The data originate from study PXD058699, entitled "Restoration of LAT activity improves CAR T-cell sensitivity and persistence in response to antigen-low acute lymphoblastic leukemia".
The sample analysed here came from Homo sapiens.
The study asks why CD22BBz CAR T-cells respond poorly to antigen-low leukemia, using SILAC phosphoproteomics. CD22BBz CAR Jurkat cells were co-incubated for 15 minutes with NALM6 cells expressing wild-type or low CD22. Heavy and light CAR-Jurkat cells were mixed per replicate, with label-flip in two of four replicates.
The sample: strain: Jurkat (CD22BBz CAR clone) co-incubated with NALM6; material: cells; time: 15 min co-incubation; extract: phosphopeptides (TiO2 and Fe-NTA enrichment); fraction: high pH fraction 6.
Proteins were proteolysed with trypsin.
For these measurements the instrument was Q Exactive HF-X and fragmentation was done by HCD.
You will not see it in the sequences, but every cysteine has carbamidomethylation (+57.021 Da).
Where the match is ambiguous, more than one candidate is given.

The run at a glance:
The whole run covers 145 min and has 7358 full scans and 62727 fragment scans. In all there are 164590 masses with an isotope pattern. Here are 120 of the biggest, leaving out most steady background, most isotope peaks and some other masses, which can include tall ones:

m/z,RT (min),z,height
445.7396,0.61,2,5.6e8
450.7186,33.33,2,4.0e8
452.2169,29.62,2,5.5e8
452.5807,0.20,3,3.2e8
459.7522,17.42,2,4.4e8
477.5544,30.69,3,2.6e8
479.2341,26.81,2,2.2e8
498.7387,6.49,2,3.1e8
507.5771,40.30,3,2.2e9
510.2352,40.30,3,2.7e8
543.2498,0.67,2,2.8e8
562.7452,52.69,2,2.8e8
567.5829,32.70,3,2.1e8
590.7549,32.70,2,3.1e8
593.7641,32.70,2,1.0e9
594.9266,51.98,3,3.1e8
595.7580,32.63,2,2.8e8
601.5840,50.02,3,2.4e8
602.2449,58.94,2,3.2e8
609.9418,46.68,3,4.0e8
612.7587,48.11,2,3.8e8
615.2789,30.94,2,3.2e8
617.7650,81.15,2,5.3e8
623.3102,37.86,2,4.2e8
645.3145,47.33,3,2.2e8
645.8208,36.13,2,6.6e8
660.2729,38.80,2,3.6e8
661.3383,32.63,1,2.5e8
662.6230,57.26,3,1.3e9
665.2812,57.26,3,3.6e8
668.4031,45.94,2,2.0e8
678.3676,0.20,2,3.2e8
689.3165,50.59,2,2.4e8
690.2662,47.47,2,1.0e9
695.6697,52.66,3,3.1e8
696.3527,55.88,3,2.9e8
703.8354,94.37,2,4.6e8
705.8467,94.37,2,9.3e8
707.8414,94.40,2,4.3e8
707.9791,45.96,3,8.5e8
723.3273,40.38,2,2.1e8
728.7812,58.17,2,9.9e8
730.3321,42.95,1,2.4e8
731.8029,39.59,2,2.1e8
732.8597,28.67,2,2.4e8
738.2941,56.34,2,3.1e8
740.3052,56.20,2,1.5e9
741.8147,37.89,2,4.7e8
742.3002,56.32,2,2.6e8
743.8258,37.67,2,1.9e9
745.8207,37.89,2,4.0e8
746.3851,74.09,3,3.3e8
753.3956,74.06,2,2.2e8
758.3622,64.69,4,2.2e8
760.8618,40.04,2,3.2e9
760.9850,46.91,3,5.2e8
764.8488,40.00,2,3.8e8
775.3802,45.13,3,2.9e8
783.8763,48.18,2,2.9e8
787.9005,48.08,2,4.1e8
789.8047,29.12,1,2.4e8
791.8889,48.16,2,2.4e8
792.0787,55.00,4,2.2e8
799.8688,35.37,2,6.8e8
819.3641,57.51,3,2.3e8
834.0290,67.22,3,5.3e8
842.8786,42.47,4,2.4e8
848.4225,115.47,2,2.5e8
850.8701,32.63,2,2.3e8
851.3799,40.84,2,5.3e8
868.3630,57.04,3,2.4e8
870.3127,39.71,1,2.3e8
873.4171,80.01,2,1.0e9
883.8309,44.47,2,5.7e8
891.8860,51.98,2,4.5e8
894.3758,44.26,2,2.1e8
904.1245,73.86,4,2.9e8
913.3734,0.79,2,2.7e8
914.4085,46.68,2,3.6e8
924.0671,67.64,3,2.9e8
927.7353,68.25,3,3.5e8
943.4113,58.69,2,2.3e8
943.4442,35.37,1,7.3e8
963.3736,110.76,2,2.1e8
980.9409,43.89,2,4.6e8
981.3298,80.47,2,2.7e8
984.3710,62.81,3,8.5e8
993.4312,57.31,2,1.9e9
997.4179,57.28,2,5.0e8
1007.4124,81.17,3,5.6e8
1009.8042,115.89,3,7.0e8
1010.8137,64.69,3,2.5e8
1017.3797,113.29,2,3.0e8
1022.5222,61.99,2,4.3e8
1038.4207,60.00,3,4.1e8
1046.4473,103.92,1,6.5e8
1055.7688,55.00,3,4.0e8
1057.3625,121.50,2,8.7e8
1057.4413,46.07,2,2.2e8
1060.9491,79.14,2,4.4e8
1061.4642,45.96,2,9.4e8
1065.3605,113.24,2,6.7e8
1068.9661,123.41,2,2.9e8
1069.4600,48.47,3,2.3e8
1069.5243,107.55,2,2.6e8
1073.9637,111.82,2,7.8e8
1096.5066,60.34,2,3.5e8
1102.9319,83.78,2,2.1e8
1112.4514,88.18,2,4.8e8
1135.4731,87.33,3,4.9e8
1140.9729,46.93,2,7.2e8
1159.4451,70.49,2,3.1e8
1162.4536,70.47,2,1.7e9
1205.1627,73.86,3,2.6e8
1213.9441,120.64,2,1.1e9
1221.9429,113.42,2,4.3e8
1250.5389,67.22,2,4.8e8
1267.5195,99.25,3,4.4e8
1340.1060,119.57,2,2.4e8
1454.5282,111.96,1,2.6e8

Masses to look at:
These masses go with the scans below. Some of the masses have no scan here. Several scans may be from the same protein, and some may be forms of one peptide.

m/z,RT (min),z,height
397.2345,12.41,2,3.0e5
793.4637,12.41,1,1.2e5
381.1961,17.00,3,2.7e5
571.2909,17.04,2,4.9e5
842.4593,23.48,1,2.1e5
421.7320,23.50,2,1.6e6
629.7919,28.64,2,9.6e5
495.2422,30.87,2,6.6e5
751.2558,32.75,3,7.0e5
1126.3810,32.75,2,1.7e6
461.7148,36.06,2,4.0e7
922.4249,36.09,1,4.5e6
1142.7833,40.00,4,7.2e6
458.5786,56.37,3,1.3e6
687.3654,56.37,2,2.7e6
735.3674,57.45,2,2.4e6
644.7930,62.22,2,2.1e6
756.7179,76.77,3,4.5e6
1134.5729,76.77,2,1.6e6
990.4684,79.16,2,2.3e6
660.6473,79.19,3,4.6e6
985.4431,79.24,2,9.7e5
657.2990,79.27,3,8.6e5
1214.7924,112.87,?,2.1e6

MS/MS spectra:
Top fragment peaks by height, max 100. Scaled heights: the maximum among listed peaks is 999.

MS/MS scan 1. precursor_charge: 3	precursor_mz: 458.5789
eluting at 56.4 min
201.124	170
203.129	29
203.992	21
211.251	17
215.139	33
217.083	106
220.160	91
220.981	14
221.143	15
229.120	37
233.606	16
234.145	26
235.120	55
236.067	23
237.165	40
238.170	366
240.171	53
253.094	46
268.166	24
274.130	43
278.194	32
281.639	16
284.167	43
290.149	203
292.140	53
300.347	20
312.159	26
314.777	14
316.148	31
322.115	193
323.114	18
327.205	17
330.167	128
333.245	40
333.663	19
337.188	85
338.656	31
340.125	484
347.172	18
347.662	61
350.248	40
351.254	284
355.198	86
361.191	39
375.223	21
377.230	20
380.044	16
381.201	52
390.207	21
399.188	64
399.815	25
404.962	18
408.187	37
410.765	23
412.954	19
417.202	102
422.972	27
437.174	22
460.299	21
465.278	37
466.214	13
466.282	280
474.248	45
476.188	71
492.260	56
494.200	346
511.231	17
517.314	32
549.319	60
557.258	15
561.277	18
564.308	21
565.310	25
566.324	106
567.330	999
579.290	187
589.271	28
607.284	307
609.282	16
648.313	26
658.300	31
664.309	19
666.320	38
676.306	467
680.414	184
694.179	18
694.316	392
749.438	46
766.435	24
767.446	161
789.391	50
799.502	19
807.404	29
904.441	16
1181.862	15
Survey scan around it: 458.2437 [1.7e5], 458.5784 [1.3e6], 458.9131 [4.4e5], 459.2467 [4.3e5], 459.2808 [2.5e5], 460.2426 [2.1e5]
Candidate peptides:
  SDHPGISITDLSK[Label:2H(4)], 0.99
Fragment matches: 238.17 is y2 +SK[Label:2H(4)], 351.25 is y3 +L, 466.28 is y4 +D, 567.33 is y5 +T, 284.17 is y5²⁺, 680.41 is y6 +I, 767.45 is y7 +S, 340.13 is b3 +SDH, 437.17 is b4 +P, 494.20 is b5 +G, 607.28 is b6 +I, 694.32 is b7 +S, 347.66 is b7²⁺, 807.40 is b8 +I, 220.16 is y2-H2O, 221.14 is y2-NH3, 333.25 is y3-H2O, 549.32 is y5-H2O, 749.44 is y7-H2O, 375.22 is y7-H2O²⁺, 322.12 is b3-H2O, 476.19 is b5-H2O, 589.27 is b6-H2O, 676.31 is b7-H2O, 338.66 is b7-H2O²⁺, 789.39 is b8-H2O, 579.29 is a6, 666.32 is a7, 201.12 is int. IS, 215.14 is int. IT, 217.08 is int. TD, 229.12 is int. DL, 235.12 is int. HP, 253.09 is int. DH, 268.17 is int. PGI, 292.14 is int. HPG, 330.17 is int. ITD, 355.20 is int. PGIS

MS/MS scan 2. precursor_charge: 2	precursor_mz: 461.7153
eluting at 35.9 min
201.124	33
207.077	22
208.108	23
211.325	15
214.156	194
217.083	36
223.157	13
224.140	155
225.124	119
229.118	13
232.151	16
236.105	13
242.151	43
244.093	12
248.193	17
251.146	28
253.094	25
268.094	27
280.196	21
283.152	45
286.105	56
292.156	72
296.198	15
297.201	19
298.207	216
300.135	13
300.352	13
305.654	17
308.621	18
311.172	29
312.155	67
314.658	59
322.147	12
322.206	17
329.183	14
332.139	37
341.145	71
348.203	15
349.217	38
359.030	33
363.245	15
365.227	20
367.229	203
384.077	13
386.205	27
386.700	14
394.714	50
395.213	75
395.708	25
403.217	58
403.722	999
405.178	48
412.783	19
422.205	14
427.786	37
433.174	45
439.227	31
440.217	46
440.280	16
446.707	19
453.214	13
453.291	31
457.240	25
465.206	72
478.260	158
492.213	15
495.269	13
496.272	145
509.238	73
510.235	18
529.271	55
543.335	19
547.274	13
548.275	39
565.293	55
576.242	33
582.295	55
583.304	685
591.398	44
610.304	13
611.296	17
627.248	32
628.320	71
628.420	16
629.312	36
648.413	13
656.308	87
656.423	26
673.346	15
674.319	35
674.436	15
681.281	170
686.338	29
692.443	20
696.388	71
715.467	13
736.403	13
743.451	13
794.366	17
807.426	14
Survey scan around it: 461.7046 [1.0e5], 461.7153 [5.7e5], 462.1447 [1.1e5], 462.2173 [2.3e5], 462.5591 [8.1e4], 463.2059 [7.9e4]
Candidate peptides:
  QLSES[Phospho]FK[Label:2H(4)], 0.99
Fragment matches: 298.21 is y2 +FK[Label:2H(4)], 465.21 is y3 +S[Phospho], 681.28 is y5 +SE, 341.15 is y5²⁺, 794.37 is y6 +L, 242.15 is b2 +QL, 329.18 is b3 +S, 280.20 is y2-H2O, 367.23 is y3-H3PO4, 496.27 is y4-H3PO4, 576.24 is y4-H2O, 583.30 is y5-H3PO4, 292.16 is y5-H3PO4²⁺, 332.14 is y5-H2O²⁺, 696.39 is y6-H3PO4, 224.14 is b2-H2O, 225.12 is b2-NH3, 311.17 is b3-H2O, 312.16 is b3-NH3, 440.22 is b4-H2O, 674.32 is b6-H3PO4, 214.16 is a2, 201.12 is int. LS, 217.08 is int. SE

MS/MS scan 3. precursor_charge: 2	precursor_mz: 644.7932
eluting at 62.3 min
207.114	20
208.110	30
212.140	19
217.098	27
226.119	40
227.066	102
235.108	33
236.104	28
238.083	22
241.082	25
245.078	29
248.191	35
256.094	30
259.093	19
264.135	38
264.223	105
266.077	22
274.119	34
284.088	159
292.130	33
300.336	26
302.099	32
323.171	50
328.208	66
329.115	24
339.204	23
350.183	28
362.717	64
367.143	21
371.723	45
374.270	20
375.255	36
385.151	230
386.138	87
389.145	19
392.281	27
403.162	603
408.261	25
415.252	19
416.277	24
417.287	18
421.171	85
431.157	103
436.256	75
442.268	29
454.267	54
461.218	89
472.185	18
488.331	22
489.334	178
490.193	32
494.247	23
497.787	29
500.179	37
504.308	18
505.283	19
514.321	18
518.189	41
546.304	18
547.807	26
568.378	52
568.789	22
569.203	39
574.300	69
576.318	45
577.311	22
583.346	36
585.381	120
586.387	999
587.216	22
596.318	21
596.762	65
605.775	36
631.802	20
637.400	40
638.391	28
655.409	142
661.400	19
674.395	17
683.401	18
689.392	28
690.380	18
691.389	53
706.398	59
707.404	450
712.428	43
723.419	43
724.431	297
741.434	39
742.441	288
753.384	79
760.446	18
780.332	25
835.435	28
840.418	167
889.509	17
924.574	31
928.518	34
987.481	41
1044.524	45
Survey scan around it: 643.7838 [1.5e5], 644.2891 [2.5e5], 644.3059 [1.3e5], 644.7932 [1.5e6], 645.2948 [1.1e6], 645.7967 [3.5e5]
Candidate peptides: no confident match

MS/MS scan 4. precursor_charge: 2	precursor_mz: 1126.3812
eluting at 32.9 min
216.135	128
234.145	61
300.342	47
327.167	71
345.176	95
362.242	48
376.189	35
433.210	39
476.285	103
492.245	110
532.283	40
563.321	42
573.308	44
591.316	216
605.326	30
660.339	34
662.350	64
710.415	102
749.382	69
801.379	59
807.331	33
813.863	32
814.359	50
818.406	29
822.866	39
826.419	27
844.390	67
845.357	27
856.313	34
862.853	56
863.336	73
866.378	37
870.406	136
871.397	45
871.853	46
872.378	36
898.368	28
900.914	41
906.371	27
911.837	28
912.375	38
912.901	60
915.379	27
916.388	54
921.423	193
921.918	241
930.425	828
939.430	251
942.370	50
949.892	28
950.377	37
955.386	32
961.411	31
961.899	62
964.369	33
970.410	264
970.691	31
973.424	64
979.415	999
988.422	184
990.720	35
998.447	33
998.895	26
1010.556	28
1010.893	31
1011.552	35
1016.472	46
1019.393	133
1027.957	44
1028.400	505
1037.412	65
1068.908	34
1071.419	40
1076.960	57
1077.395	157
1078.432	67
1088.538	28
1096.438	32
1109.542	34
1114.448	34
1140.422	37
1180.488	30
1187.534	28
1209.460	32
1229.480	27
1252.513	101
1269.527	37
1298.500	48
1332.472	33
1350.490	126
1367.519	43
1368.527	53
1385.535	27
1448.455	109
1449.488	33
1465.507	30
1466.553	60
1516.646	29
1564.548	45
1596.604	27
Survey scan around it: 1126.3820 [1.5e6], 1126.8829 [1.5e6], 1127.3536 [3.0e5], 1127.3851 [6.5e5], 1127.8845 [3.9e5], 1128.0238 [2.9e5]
Candidate peptides:
  SKEFVS[Phospho]S[Phospho]DES[Phospho]S[Phospho]SGENKSK, 0.95
Fragment matches: 234.15 is y2 +SK, 362.24 is y3 +K, 476.29 is y4 +N, 605.33 is y5 +E, 662.35 is y6 +G, 749.38 is y7 +S, 916.39 is y8 +S[Phospho], 216.14 is b2 +SK, 345.18 is b3 +E, 492.25 is b4 +F, 591.32 is b5 +V, 818.41 is y8-H3PO4, 898.37 is y8-H2O, 1114.45 is y10-H3PO4, 1229.48 is y11-H3PO4, 327.17 is b3-H2O, 573.31 is b5-H2O, 660.34 is b6-H3PO4, 942.37 is b8-H3PO4, 1071.42 is b9-H3PO4, 563.32 is a5, 1077.40 is precursor-H3PO4²⁺

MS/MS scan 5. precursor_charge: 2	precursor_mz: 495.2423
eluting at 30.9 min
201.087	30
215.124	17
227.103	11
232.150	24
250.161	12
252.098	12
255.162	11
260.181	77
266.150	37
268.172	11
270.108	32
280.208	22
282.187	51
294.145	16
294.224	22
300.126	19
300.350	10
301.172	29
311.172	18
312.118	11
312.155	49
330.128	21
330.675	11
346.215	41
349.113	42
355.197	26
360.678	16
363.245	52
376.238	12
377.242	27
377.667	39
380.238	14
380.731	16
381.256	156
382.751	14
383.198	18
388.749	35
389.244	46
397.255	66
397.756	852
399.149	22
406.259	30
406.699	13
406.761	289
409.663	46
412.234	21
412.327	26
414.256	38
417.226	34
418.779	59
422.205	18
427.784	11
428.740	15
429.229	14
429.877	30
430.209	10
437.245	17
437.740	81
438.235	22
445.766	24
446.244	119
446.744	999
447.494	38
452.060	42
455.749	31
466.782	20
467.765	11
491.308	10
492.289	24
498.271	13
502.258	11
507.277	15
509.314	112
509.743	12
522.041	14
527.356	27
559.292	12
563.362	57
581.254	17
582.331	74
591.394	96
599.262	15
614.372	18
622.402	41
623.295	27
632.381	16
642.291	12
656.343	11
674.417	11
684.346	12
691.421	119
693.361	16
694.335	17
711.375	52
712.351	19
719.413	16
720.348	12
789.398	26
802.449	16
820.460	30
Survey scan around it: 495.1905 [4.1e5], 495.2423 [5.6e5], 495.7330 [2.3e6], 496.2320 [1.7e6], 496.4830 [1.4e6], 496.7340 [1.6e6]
Candidate peptides:
  AES[Phospho]LQVTR[Label:13C(6)], 0.99
Fragment matches: 282.19 is y2 +TR[Label:13C(6)], 381.26 is y3 +V, 509.31 is y4 +Q, 255.16 is y4²⁺, 622.40 is y5 +L, 789.40 is y6 +S[Phospho], 201.09 is b2 +AE, 363.25 is y3-H2O, 491.31 is y4-H2O, 492.29 is y4-NH3, 691.42 is y6-H3PO4, 346.22 is y6-H3PO4²⁺, 820.46 is y7-H3PO4, 270.11 is b3-H3PO4, 711.38 is b7-H3PO4

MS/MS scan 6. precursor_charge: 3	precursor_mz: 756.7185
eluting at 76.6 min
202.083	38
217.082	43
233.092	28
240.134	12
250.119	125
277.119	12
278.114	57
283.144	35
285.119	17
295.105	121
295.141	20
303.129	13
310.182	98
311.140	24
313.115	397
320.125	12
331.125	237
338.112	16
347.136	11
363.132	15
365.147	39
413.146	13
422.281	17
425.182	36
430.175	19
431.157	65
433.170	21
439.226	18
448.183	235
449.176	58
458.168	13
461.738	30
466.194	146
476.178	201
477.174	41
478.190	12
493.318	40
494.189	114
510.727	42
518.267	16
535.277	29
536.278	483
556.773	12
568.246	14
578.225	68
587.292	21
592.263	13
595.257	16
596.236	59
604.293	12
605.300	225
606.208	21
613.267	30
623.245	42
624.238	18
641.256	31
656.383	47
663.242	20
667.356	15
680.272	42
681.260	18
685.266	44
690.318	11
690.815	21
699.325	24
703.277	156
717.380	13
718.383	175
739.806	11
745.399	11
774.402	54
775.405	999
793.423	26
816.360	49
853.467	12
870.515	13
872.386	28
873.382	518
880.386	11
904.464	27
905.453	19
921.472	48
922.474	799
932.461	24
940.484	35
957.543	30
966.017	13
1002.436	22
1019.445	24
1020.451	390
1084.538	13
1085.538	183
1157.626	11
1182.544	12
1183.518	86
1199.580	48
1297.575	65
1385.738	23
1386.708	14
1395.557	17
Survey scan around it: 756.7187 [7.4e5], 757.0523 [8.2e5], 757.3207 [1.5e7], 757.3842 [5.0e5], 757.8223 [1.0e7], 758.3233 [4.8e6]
Candidate peptides:
  AVS[Phospho]PQSTK[Label:2H(4)]PMAESITYAAVAR[Label:13C(6)], 0.70
Fragment matches: 422.28 is y4, 493.32 is y5 +A, 656.38 is y6 +Y, 870.52 is y8 +IT, 957.54 is y9 +S, 1157.63 is y11 +AE, 853.47 is y16²⁺, 966.02 is y18²⁺ +PQ, 338.11 is b3 +AVS[Phospho], 1182.54 is b11, 240.13 is b3-H3PO4, 690.82 is b13-H2O²⁺

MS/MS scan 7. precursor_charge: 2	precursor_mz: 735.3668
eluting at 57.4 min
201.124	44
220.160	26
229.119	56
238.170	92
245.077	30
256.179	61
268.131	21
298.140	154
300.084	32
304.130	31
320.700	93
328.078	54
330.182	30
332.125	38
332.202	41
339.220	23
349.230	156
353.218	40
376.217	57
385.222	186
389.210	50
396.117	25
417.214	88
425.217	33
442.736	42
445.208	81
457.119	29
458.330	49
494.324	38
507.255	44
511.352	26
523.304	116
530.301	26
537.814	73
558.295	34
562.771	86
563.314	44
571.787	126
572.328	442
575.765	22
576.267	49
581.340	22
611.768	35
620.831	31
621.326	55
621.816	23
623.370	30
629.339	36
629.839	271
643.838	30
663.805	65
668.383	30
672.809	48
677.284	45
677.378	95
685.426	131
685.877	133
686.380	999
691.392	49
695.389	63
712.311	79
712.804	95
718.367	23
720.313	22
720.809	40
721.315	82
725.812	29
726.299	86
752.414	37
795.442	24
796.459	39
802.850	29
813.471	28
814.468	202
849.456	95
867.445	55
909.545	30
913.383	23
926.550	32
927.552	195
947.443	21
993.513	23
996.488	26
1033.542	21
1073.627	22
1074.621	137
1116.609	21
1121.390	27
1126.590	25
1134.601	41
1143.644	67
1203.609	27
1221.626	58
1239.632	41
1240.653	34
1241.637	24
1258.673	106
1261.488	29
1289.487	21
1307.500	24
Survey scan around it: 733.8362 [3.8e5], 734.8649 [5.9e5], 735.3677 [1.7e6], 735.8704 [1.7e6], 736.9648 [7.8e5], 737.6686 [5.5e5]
Candidate peptides:
  LDS[Phospho]FLER[Label:13C(6)]PSTSK[Label:2H(4)], 0.99
Fragment matches: 238.17 is y2 +SK[Label:2H(4)], 339.22 is y3 +T, 523.30 is y5 +PS, 685.43 is y6 +R[Label:13C(6)], 814.47 is y7 +E, 927.55 is y8 +L, 1074.62 is y9 +F, 537.81 is y9²⁺, 229.12 is b2 +LD, 396.12 is b3 +S[Phospho], 947.44 is b7, 220.16 is y2-H2O, 796.46 is y7-H2O, 909.55 is y8-H2O, 1143.64 is y10-H3PO4, 572.33 is y10-H3PO4²⁺, 1258.67 is y11-H3PO4, 629.84 is y11-H3PO4²⁺, 298.14 is b3-H3PO4, 445.21 is b4-H3PO4, 558.30 is b5-H3PO4, 849.46 is b7-H3PO4, 1033.54 is b9-H3PO4, 1134.60 is b10-H3PO4, 1221.63 is b11-H3PO4, 201.12 is a2, 686.38 is precursor-H3PO4²⁺

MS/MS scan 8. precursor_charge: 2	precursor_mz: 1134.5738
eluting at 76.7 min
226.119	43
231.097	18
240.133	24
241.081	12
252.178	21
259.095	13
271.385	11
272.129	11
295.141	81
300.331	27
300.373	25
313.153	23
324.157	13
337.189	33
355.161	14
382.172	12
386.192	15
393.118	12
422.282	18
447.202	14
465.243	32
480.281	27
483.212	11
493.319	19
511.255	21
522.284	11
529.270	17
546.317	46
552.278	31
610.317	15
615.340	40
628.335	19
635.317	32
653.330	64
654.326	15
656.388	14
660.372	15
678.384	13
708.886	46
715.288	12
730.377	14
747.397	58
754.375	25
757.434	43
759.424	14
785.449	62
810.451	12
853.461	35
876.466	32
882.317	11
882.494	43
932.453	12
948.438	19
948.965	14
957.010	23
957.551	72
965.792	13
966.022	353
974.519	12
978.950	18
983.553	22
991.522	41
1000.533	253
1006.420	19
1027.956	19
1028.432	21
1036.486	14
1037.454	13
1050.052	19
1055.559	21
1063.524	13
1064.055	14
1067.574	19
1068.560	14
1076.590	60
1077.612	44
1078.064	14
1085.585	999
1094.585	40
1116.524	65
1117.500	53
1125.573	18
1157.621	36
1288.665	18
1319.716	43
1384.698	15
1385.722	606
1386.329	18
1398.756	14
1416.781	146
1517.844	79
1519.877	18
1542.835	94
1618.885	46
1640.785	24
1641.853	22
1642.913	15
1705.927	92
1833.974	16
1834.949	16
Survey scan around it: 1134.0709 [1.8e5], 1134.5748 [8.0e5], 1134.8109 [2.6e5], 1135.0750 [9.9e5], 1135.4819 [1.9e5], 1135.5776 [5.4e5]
Candidate peptides:
  AVS[Phospho]PQSTK[Label:2H(4)]PMAESITYAAVAR[Label:13C(6)], 0.99
Fragment matches: 252.18 is y2 +AR[Label:13C(6)], 422.28 is y4 +AV, 493.32 is y5 +A, 656.39 is y6 +Y, 757.43 is y7 +T, 957.55 is y9 +SI, 1157.62 is y11 +AE, 1288.67 is y12 +M, 1385.72 is y13 +P, 1517.84 is y14 +K[Label:2H(4)], 759.42 is y14²⁺, 1618.89 is y15 +T, 1705.93 is y16 +S, 853.46 is y16²⁺, 1833.97 is y17 +Q, 966.02 is y18²⁺ +P, 957.01 is y18-H2O²⁺, 1000.53 is y19-H3PO4²⁺, 1050.05 is y20-H3PO4²⁺, 240.13 is b3-H3PO4, 337.19 is b4-H3PO4, 465.24 is b5-H3PO4, 552.28 is b6-H3PO4, 653.33 is b7-H3PO4, 785.45 is b8-H3PO4, 882.49 is b9-H3PO4, 1085.59 is precursor-H3PO4²⁺, 1125.57 is precursor-H2O²⁺, 226.12 is int. PQ, 295.14 is int. PQS-H2O, 313.15 is int. PQS, 393.12 is int. S[Phospho]PQ, 546.32 is int. PQSTK[Label:2H(4)]

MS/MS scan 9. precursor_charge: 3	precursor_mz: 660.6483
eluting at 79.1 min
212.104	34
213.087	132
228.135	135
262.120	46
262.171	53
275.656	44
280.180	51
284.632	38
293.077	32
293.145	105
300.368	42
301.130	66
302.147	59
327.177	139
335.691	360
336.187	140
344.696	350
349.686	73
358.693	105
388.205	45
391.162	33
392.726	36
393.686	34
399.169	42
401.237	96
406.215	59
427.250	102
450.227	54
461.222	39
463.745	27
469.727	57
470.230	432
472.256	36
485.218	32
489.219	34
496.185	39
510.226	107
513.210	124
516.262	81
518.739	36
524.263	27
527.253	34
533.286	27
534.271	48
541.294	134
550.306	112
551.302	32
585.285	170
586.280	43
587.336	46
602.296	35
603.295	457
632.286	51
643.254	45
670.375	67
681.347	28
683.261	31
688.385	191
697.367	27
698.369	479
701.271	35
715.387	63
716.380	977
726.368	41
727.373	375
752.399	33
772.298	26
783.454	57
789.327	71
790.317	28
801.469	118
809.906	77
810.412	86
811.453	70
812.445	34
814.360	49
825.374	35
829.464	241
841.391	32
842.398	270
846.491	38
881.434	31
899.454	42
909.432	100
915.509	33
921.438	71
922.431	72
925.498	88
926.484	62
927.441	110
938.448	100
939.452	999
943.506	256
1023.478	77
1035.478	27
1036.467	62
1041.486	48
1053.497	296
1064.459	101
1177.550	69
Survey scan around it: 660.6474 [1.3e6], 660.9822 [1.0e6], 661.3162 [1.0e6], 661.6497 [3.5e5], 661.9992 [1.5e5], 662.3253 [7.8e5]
Candidate peptides:
  ENR[Label:13C(6)]QS[Phospho]IINPDWNFEK[Label:2H(4)], 0.99
Fragment matches: 280.18 is y2 +EK[Label:2H(4)], 427.25 is y3 +F, 541.29 is y4 +N, 727.37 is y5 +W, 842.40 is y6 +D, 939.45 is y7 +P, 470.23 is y7²⁺, 1053.50 is y8 +N, 527.25 is y8²⁺, 406.22 is b3 +ENR[Label:13C(6)], 534.27 is b4 +Q, 701.27 is b5 +S[Phospho], 814.36 is b6 +I, 927.44 is b7 +I, 1041.49 is b8 +N, 262.17 is y2-H2O, 524.26 is y4-NH3, 825.37 is y6-NH3, 921.44 is y7-H2O, 922.43 is y7-NH3, 461.22 is y7-H2O²⁺, 1035.48 is y8-H2O, 1036.47 is y8-NH3, 518.74 is y8-NH3²⁺, 388.21 is b3-H2O, 516.26 is b4-H2O, 603.30 is b5-H3PO4, 683.26 is b5-H2O, 302.15 is b5-H3PO4²⁺, 716.38 is b6-H3PO4, 358.69 is b6-H3PO4²⁺, 399.17 is b6-NH3²⁺, 829.46 is b7-H3PO4, 909.43 is b7-H2O, 943.51 is b8-H3PO4, 1023.48 is b8-H2O, 472.26 is b8-H3PO4²⁺, 212.10 is int. NP, 213.09 is int. PD, 228.14 is int. IN, 262.12 is int. NF, 301.13 is int. WN, 391.16 is int. NFE, 513.21 is int. NPDW, 789.33 is int. PDWNFE

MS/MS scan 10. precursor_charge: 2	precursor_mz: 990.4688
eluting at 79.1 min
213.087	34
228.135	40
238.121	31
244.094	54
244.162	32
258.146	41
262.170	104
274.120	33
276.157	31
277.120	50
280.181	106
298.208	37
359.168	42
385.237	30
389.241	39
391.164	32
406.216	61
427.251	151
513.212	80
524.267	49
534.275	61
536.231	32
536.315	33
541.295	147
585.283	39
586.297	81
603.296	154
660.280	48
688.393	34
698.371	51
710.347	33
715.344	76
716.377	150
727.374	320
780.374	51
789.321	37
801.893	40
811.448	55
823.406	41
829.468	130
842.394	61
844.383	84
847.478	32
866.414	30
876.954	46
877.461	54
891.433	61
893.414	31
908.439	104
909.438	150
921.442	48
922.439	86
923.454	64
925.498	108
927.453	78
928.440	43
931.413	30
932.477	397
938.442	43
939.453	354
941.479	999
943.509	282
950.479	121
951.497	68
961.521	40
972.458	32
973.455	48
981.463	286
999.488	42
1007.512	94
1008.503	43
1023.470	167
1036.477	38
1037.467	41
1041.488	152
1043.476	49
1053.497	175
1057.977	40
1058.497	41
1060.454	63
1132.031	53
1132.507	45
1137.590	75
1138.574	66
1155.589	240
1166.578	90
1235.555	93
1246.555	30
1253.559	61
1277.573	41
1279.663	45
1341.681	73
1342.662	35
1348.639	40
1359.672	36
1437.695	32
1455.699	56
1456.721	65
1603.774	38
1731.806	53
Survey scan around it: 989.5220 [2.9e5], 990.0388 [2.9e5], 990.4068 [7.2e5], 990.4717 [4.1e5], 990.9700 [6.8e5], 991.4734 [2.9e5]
Same neutral mass as scan 9, in a different charge state and at about the same time. Recurring here: scan 9's b8, y2, y3, y4, y5, y6, y7 and y8.
Candidate peptides:
  ENR[Label:13C(6)]QS[Phospho]IINPDWNFEK[Label:2H(4)], 0.99
Fragment matches: 280.18 is y2 +EK[Label:2H(4)], 427.25 is y3 +F, 541.30 is y4 +N, 727.37 is y5 +W, 842.39 is y6 +D, 939.45 is y7 +P, 1053.50 is y8 +N, 1166.58 is y9 +I, 1279.66 is y10 +I, 244.09 is b2 +EN, 406.22 is b3 +R[Label:13C(6)], 534.28 is b4 +Q, 927.45 is b7 +S[Phospho]II, 1041.49 is b8 +N, 1253.56 is b10 +PD, 262.17 is y2-H2O, 524.27 is y4-NH3, 710.35 is y5-NH3, 921.44 is y7-H2O, 922.44 is y7-NH3, 1036.48 is y8-NH3, 876.95 is y14-H3PO4²⁺, 603.30 is b5-H3PO4, 716.38 is b6-H3PO4, 829.47 is b7-H3PO4, 909.44 is b7-H2O, 943.51 is b8-H3PO4, 1023.47 is b8-H2O, 1155.59 is b10-H3PO4, 1235.56 is b10-H2O, 1341.68 is b11-H3PO4, 1455.70 is b12-H3PO4, 801.89 is b13-H3PO4²⁺, 1731.81 is b14-H3PO4, 866.41 is b14-H3PO4²⁺, 941.48 is precursor-H3PO4²⁺, 981.46 is precursor-H2O²⁺, 213.09 is int. PD, 228.14 is int. IN, 277.12 is int. FE, 391.16 is int. NFE, 513.21 is int. NPDW, 660.28 is int. PDWNF, 789.32 is int. PDWNFE, 877.46 is y14-H3PO4²⁺ 13C

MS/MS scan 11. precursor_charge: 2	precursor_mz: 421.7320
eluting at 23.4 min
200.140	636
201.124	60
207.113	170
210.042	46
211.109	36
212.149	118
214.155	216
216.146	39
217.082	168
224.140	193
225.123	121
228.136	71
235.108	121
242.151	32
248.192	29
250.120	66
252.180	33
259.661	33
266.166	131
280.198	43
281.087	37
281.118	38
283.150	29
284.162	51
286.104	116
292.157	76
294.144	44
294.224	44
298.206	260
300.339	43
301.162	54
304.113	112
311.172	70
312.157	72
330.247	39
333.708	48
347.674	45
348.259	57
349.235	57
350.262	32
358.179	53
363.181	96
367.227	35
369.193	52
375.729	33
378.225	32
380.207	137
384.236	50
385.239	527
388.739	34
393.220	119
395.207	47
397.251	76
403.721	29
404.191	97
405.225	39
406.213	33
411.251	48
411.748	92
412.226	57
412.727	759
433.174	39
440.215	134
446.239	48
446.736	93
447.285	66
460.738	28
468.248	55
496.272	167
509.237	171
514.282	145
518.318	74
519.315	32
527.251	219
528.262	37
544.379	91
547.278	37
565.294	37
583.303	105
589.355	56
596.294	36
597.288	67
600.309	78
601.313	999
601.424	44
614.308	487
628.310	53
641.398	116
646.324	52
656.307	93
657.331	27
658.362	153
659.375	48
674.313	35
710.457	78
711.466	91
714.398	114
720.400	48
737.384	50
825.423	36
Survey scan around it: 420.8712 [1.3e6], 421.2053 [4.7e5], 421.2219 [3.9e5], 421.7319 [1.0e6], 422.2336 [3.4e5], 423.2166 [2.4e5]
Against scan 2, this peptide measures about 79.97 Da lighter. Shared peaks include that scan's b2 and y2. Shifted by that mass, divided by the ion's charge: that scan's y3 to 385.24, y5 to 601.31, y5²⁺ to 301.16, y6 to 714.40.
Candidate peptides:
  QLSESFK[Label:2H(4)], 0.99
Fragment matches: 298.21 is y2 +FK[Label:2H(4)], 385.24 is y3 +S, 514.28 is y4 +E, 601.31 is y5 +S, 301.16 is y5²⁺, 714.40 is y6 +L, 242.15 is b2 +QL, 280.20 is y2-H2O, 367.23 is y3-H2O, 496.27 is y4-H2O, 583.30 is y5-H2O, 292.16 is y5-H2O²⁺, 224.14 is b2-H2O, 225.12 is b2-NH3, 311.17 is b3-H2O, 312.16 is b3-NH3, 440.22 is b4-H2O, 527.25 is b5-H2O, 674.31 is b6-H2O, 214.16 is a2, 412.73 is precursor-H2O²⁺, 201.12 is int. LS, 207.11 is int. SF-CO, 217.08 is int. SE, 235.11 is int. SF, 286.10 is int. SES-H2O, 304.11 is int. SES

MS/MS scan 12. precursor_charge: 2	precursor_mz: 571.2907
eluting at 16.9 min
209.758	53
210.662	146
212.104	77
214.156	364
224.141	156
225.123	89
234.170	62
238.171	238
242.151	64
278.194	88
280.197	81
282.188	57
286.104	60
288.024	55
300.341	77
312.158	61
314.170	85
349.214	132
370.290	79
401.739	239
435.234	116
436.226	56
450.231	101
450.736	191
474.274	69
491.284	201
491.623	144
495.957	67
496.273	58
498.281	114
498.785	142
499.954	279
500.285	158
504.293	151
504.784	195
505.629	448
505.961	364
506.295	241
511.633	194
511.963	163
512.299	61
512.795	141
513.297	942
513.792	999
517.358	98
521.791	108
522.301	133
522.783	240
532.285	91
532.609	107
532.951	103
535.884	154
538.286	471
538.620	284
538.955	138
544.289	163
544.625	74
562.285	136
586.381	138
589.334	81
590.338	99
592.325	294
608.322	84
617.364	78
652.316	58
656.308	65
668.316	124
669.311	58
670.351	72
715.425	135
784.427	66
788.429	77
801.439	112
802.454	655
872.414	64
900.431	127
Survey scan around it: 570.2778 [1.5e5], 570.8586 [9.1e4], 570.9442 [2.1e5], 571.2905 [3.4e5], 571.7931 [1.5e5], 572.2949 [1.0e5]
Compared with scan 2, the neutral mass is about 219.15 Da heavier. Shared peaks include scan 2's b2. Shifted by that mass: that scan's y2 to 517.36 (y4 here), y5 to 900.43 (y7 here).
Candidate peptides:
  QLSES[Phospho]FK[Label:2H(4)]SK[Label:2H(4)], 0.95
Fragment matches: 238.17 is y2 +SK[Label:2H(4)], 370.29 is y3 +K[Label:2H(4)], 517.36 is y4 +F, 900.43 is y7 +SES[Phospho], 242.15 is b2 +QL, 586.38 is y5-H3PO4, 715.43 is y6-H3PO4, 802.45 is y7-H3PO4, 224.14 is b2-H2O, 225.12 is b2-NH3, 312.16 is b3-NH3, 214.16 is a2, 522.30 is precursor-H3PO4²⁺, 562.29 is precursor-H2O²⁺

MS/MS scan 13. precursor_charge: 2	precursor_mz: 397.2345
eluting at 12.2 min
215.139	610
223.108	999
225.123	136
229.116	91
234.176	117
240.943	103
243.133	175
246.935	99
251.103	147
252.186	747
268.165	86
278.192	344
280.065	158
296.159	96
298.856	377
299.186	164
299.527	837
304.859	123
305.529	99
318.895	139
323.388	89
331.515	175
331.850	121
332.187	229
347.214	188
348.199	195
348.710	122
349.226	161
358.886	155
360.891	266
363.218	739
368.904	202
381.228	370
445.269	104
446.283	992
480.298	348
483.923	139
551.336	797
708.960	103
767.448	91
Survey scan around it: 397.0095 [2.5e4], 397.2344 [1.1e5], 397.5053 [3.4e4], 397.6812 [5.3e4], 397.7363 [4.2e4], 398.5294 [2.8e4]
Candidate peptides:
  ELAVETK[Label:2H(4)], 0.99
Fragment matches: 252.19 is y2 +TK[Label:2H(4)], 381.23 is y3 +E, 480.30 is y4 +V, 551.34 is y5 +A, 243.13 is b2 +EL, 234.18 is y2-H2O, 363.22 is y3-H2O, 225.12 is b2-H2O, 296.16 is b3-H2O, 215.14 is a2

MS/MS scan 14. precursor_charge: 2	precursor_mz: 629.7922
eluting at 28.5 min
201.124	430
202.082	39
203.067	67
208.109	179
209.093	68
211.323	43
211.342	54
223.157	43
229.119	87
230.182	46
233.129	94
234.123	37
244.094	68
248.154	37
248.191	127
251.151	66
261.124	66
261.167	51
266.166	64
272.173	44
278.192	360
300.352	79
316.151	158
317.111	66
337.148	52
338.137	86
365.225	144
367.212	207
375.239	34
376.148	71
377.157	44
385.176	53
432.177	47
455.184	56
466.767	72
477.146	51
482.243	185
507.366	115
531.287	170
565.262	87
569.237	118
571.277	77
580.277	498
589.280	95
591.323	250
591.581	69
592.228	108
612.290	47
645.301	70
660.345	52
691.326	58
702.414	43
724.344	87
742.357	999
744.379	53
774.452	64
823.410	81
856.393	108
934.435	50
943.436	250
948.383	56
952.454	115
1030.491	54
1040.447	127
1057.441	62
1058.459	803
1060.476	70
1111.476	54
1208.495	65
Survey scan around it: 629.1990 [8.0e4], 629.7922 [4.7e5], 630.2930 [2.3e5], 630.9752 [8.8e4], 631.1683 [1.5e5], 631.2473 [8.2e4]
Candidate peptides:
  SIDSNPYDTDK[Label:2H(4)], 0.99
Fragment matches: 266.17 is y2 +DK[Label:2H(4)], 367.21 is y3 +T, 482.24 is y4 +D, 645.30 is y5 +Y, 742.36 is y6 +P, 856.39 is y7 +N, 943.44 is y8 +S, 1058.46 is y9 +D, 201.12 is b2 +SI, 316.15 is b3 +D, 248.15 is y2-H2O, 724.34 is y6-H2O, 1040.45 is y9-H2O, 385.18 is b4-H2O, 202.08 is int. SN, 203.07 is int. DS, 229.12 is int. ID, 233.13 is int. PY-CO, 261.12 is int. PY, 317.11 is int. DSN, 376.15 is int. PYD, 592.23 is int. PYDTD

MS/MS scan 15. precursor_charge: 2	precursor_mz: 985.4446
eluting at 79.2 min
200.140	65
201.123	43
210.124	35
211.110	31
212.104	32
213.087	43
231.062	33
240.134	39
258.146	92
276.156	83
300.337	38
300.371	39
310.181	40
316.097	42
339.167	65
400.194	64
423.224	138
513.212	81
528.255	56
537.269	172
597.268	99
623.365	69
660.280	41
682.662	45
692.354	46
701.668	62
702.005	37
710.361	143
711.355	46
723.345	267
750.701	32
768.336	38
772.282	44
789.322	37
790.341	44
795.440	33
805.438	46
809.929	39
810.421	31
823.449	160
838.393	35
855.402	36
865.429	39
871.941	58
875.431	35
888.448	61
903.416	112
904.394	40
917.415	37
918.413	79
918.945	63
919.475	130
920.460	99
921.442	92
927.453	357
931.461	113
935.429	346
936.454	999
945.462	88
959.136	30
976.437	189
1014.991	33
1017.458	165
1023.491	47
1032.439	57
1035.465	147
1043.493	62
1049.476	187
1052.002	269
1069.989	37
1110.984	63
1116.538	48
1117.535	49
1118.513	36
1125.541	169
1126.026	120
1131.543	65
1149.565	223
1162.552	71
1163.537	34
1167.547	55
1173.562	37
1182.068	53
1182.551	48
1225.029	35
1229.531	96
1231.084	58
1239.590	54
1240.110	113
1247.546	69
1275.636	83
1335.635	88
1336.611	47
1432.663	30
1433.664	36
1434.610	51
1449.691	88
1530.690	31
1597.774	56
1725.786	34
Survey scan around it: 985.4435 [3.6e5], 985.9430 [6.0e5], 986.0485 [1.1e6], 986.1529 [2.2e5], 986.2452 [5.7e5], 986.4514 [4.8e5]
Candidate peptides:
  ENRQS[Phospho]IINPDWNFEK, 0.99
Fragment matches: 276.16 is y2 +EK, 423.22 is y3 +F, 537.27 is y4 +N, 723.35 is y5 +W, 935.43 is y7 +PD, 1049.48 is y8 +N, 1162.55 is y9 +I, 1275.64 is y10 +I, 400.19 is b3 +ENR, 528.26 is b4 +Q, 1035.47 is b8, 1247.55 is b10 +PD, 258.15 is y2-H2O, 917.42 is y7-H2O, 1032.44 is y8-NH3, 871.94 is y14-H3PO4²⁺, 710.36 is b6-H3PO4, 823.45 is b7-H3PO4, 903.42 is b7-H2O, 904.39 is b7-NH3, 1017.46 is b8-H2O, 1149.57 is b10-H3PO4, 1229.53 is b10-H2O, 1335.64 is b11-H3PO4, 1449.69 is b12-H3PO4, 1725.79 is b14-H3PO4, 936.45 is precursor-H3PO4²⁺, 976.44 is precursor-H2O²⁺, 212.10 is int. NP, 213.09 is int. PD, 513.21 is int. NPDW, 660.28 is int. PDWNF, 789.32 is int. PDWNFE

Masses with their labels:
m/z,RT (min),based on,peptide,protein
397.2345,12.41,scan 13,ELAVETK[Label:2H(4)],NSF
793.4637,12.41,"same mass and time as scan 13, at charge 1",ELAVETK[Label:2H(4)],NSF
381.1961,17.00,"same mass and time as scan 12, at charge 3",QLSES[Phospho]FK[Label:2H(4)]SK[Label:2H(4)],SSRP1
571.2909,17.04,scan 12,QLSES[Phospho]FK[Label:2H(4)]SK[Label:2H(4)],SSRP1
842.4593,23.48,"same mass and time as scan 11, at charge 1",QLSESFK[Label:2H(4)],SSRP1
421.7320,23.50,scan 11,QLSESFK[Label:2H(4)],SSRP1
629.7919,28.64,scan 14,SIDSNPYDTDK[Label:2H(4)],NSF
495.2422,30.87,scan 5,AES[Phospho]LQVTR[Label:13C(6)],NSF
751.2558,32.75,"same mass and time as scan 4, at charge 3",SKEFVS[Phospho]S[Phospho]DES[Phospho]S[Phospho]SGENKSK,SSRP1
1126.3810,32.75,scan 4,SKEFVS[Phospho]S[Phospho]DES[Phospho]S[Phospho]SGENKSK,SSRP1
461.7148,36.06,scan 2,QLSES[Phospho]FK[Label:2H(4)],SSRP1
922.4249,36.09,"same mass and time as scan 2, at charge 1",QLSES[Phospho]FK[Label:2H(4)],SSRP1
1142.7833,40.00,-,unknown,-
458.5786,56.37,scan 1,SDHPGISITDLSK[Label:2H(4)],SSRP1
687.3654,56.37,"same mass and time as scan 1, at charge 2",SDHPGISITDLSK[Label:2H(4)],SSRP1
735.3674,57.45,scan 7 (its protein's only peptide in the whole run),LDS[Phospho]FLER[Label:13C(6)]PSTSK[Label:2H(4)],KIF3C (rests on one peptide)
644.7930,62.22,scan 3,unknown,-
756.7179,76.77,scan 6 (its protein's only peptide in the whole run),AVS[Phospho]PQSTK[Label:2H(4)]PMAESITYAAVAR[Label:13C(6)] (uncertain),"LAIR1, if the peptide is right (rests on one peptide)"
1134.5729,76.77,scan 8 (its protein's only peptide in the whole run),AVS[Phospho]PQSTK[Label:2H(4)]PMAESITYAAVAR[Label:13C(6)],LAIR1 (rests on one peptide)
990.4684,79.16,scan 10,ENR[Label:13C(6)]QS[Phospho]IINPDWNFEK[Label:2H(4)],NSF
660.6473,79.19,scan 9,ENR[Label:13C(6)]QS[Phospho]IINPDWNFEK[Label:2H(4)],NSF
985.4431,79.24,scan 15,ENRQS[Phospho]IINPDWNFEK,NSF
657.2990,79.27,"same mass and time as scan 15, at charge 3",ENRQS[Phospho]IINPDWNFEK,NSF
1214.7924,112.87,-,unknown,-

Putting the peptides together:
- Scans 1, 2, 4, 11 and 12: 4 peptides of FACT complex subunit SSRP1 (SSRP1, Q08945). These scans cover residues 567-579 and 655-679 of its 709 residues.
- Scans 5, 9, 10, 13, 14 and 15: 4 peptides of Vesicle-fusing ATPase (NSF, P46459). These scans cover residues 106-116, 203-217, 428-434 and 470-477 of its 744 residues.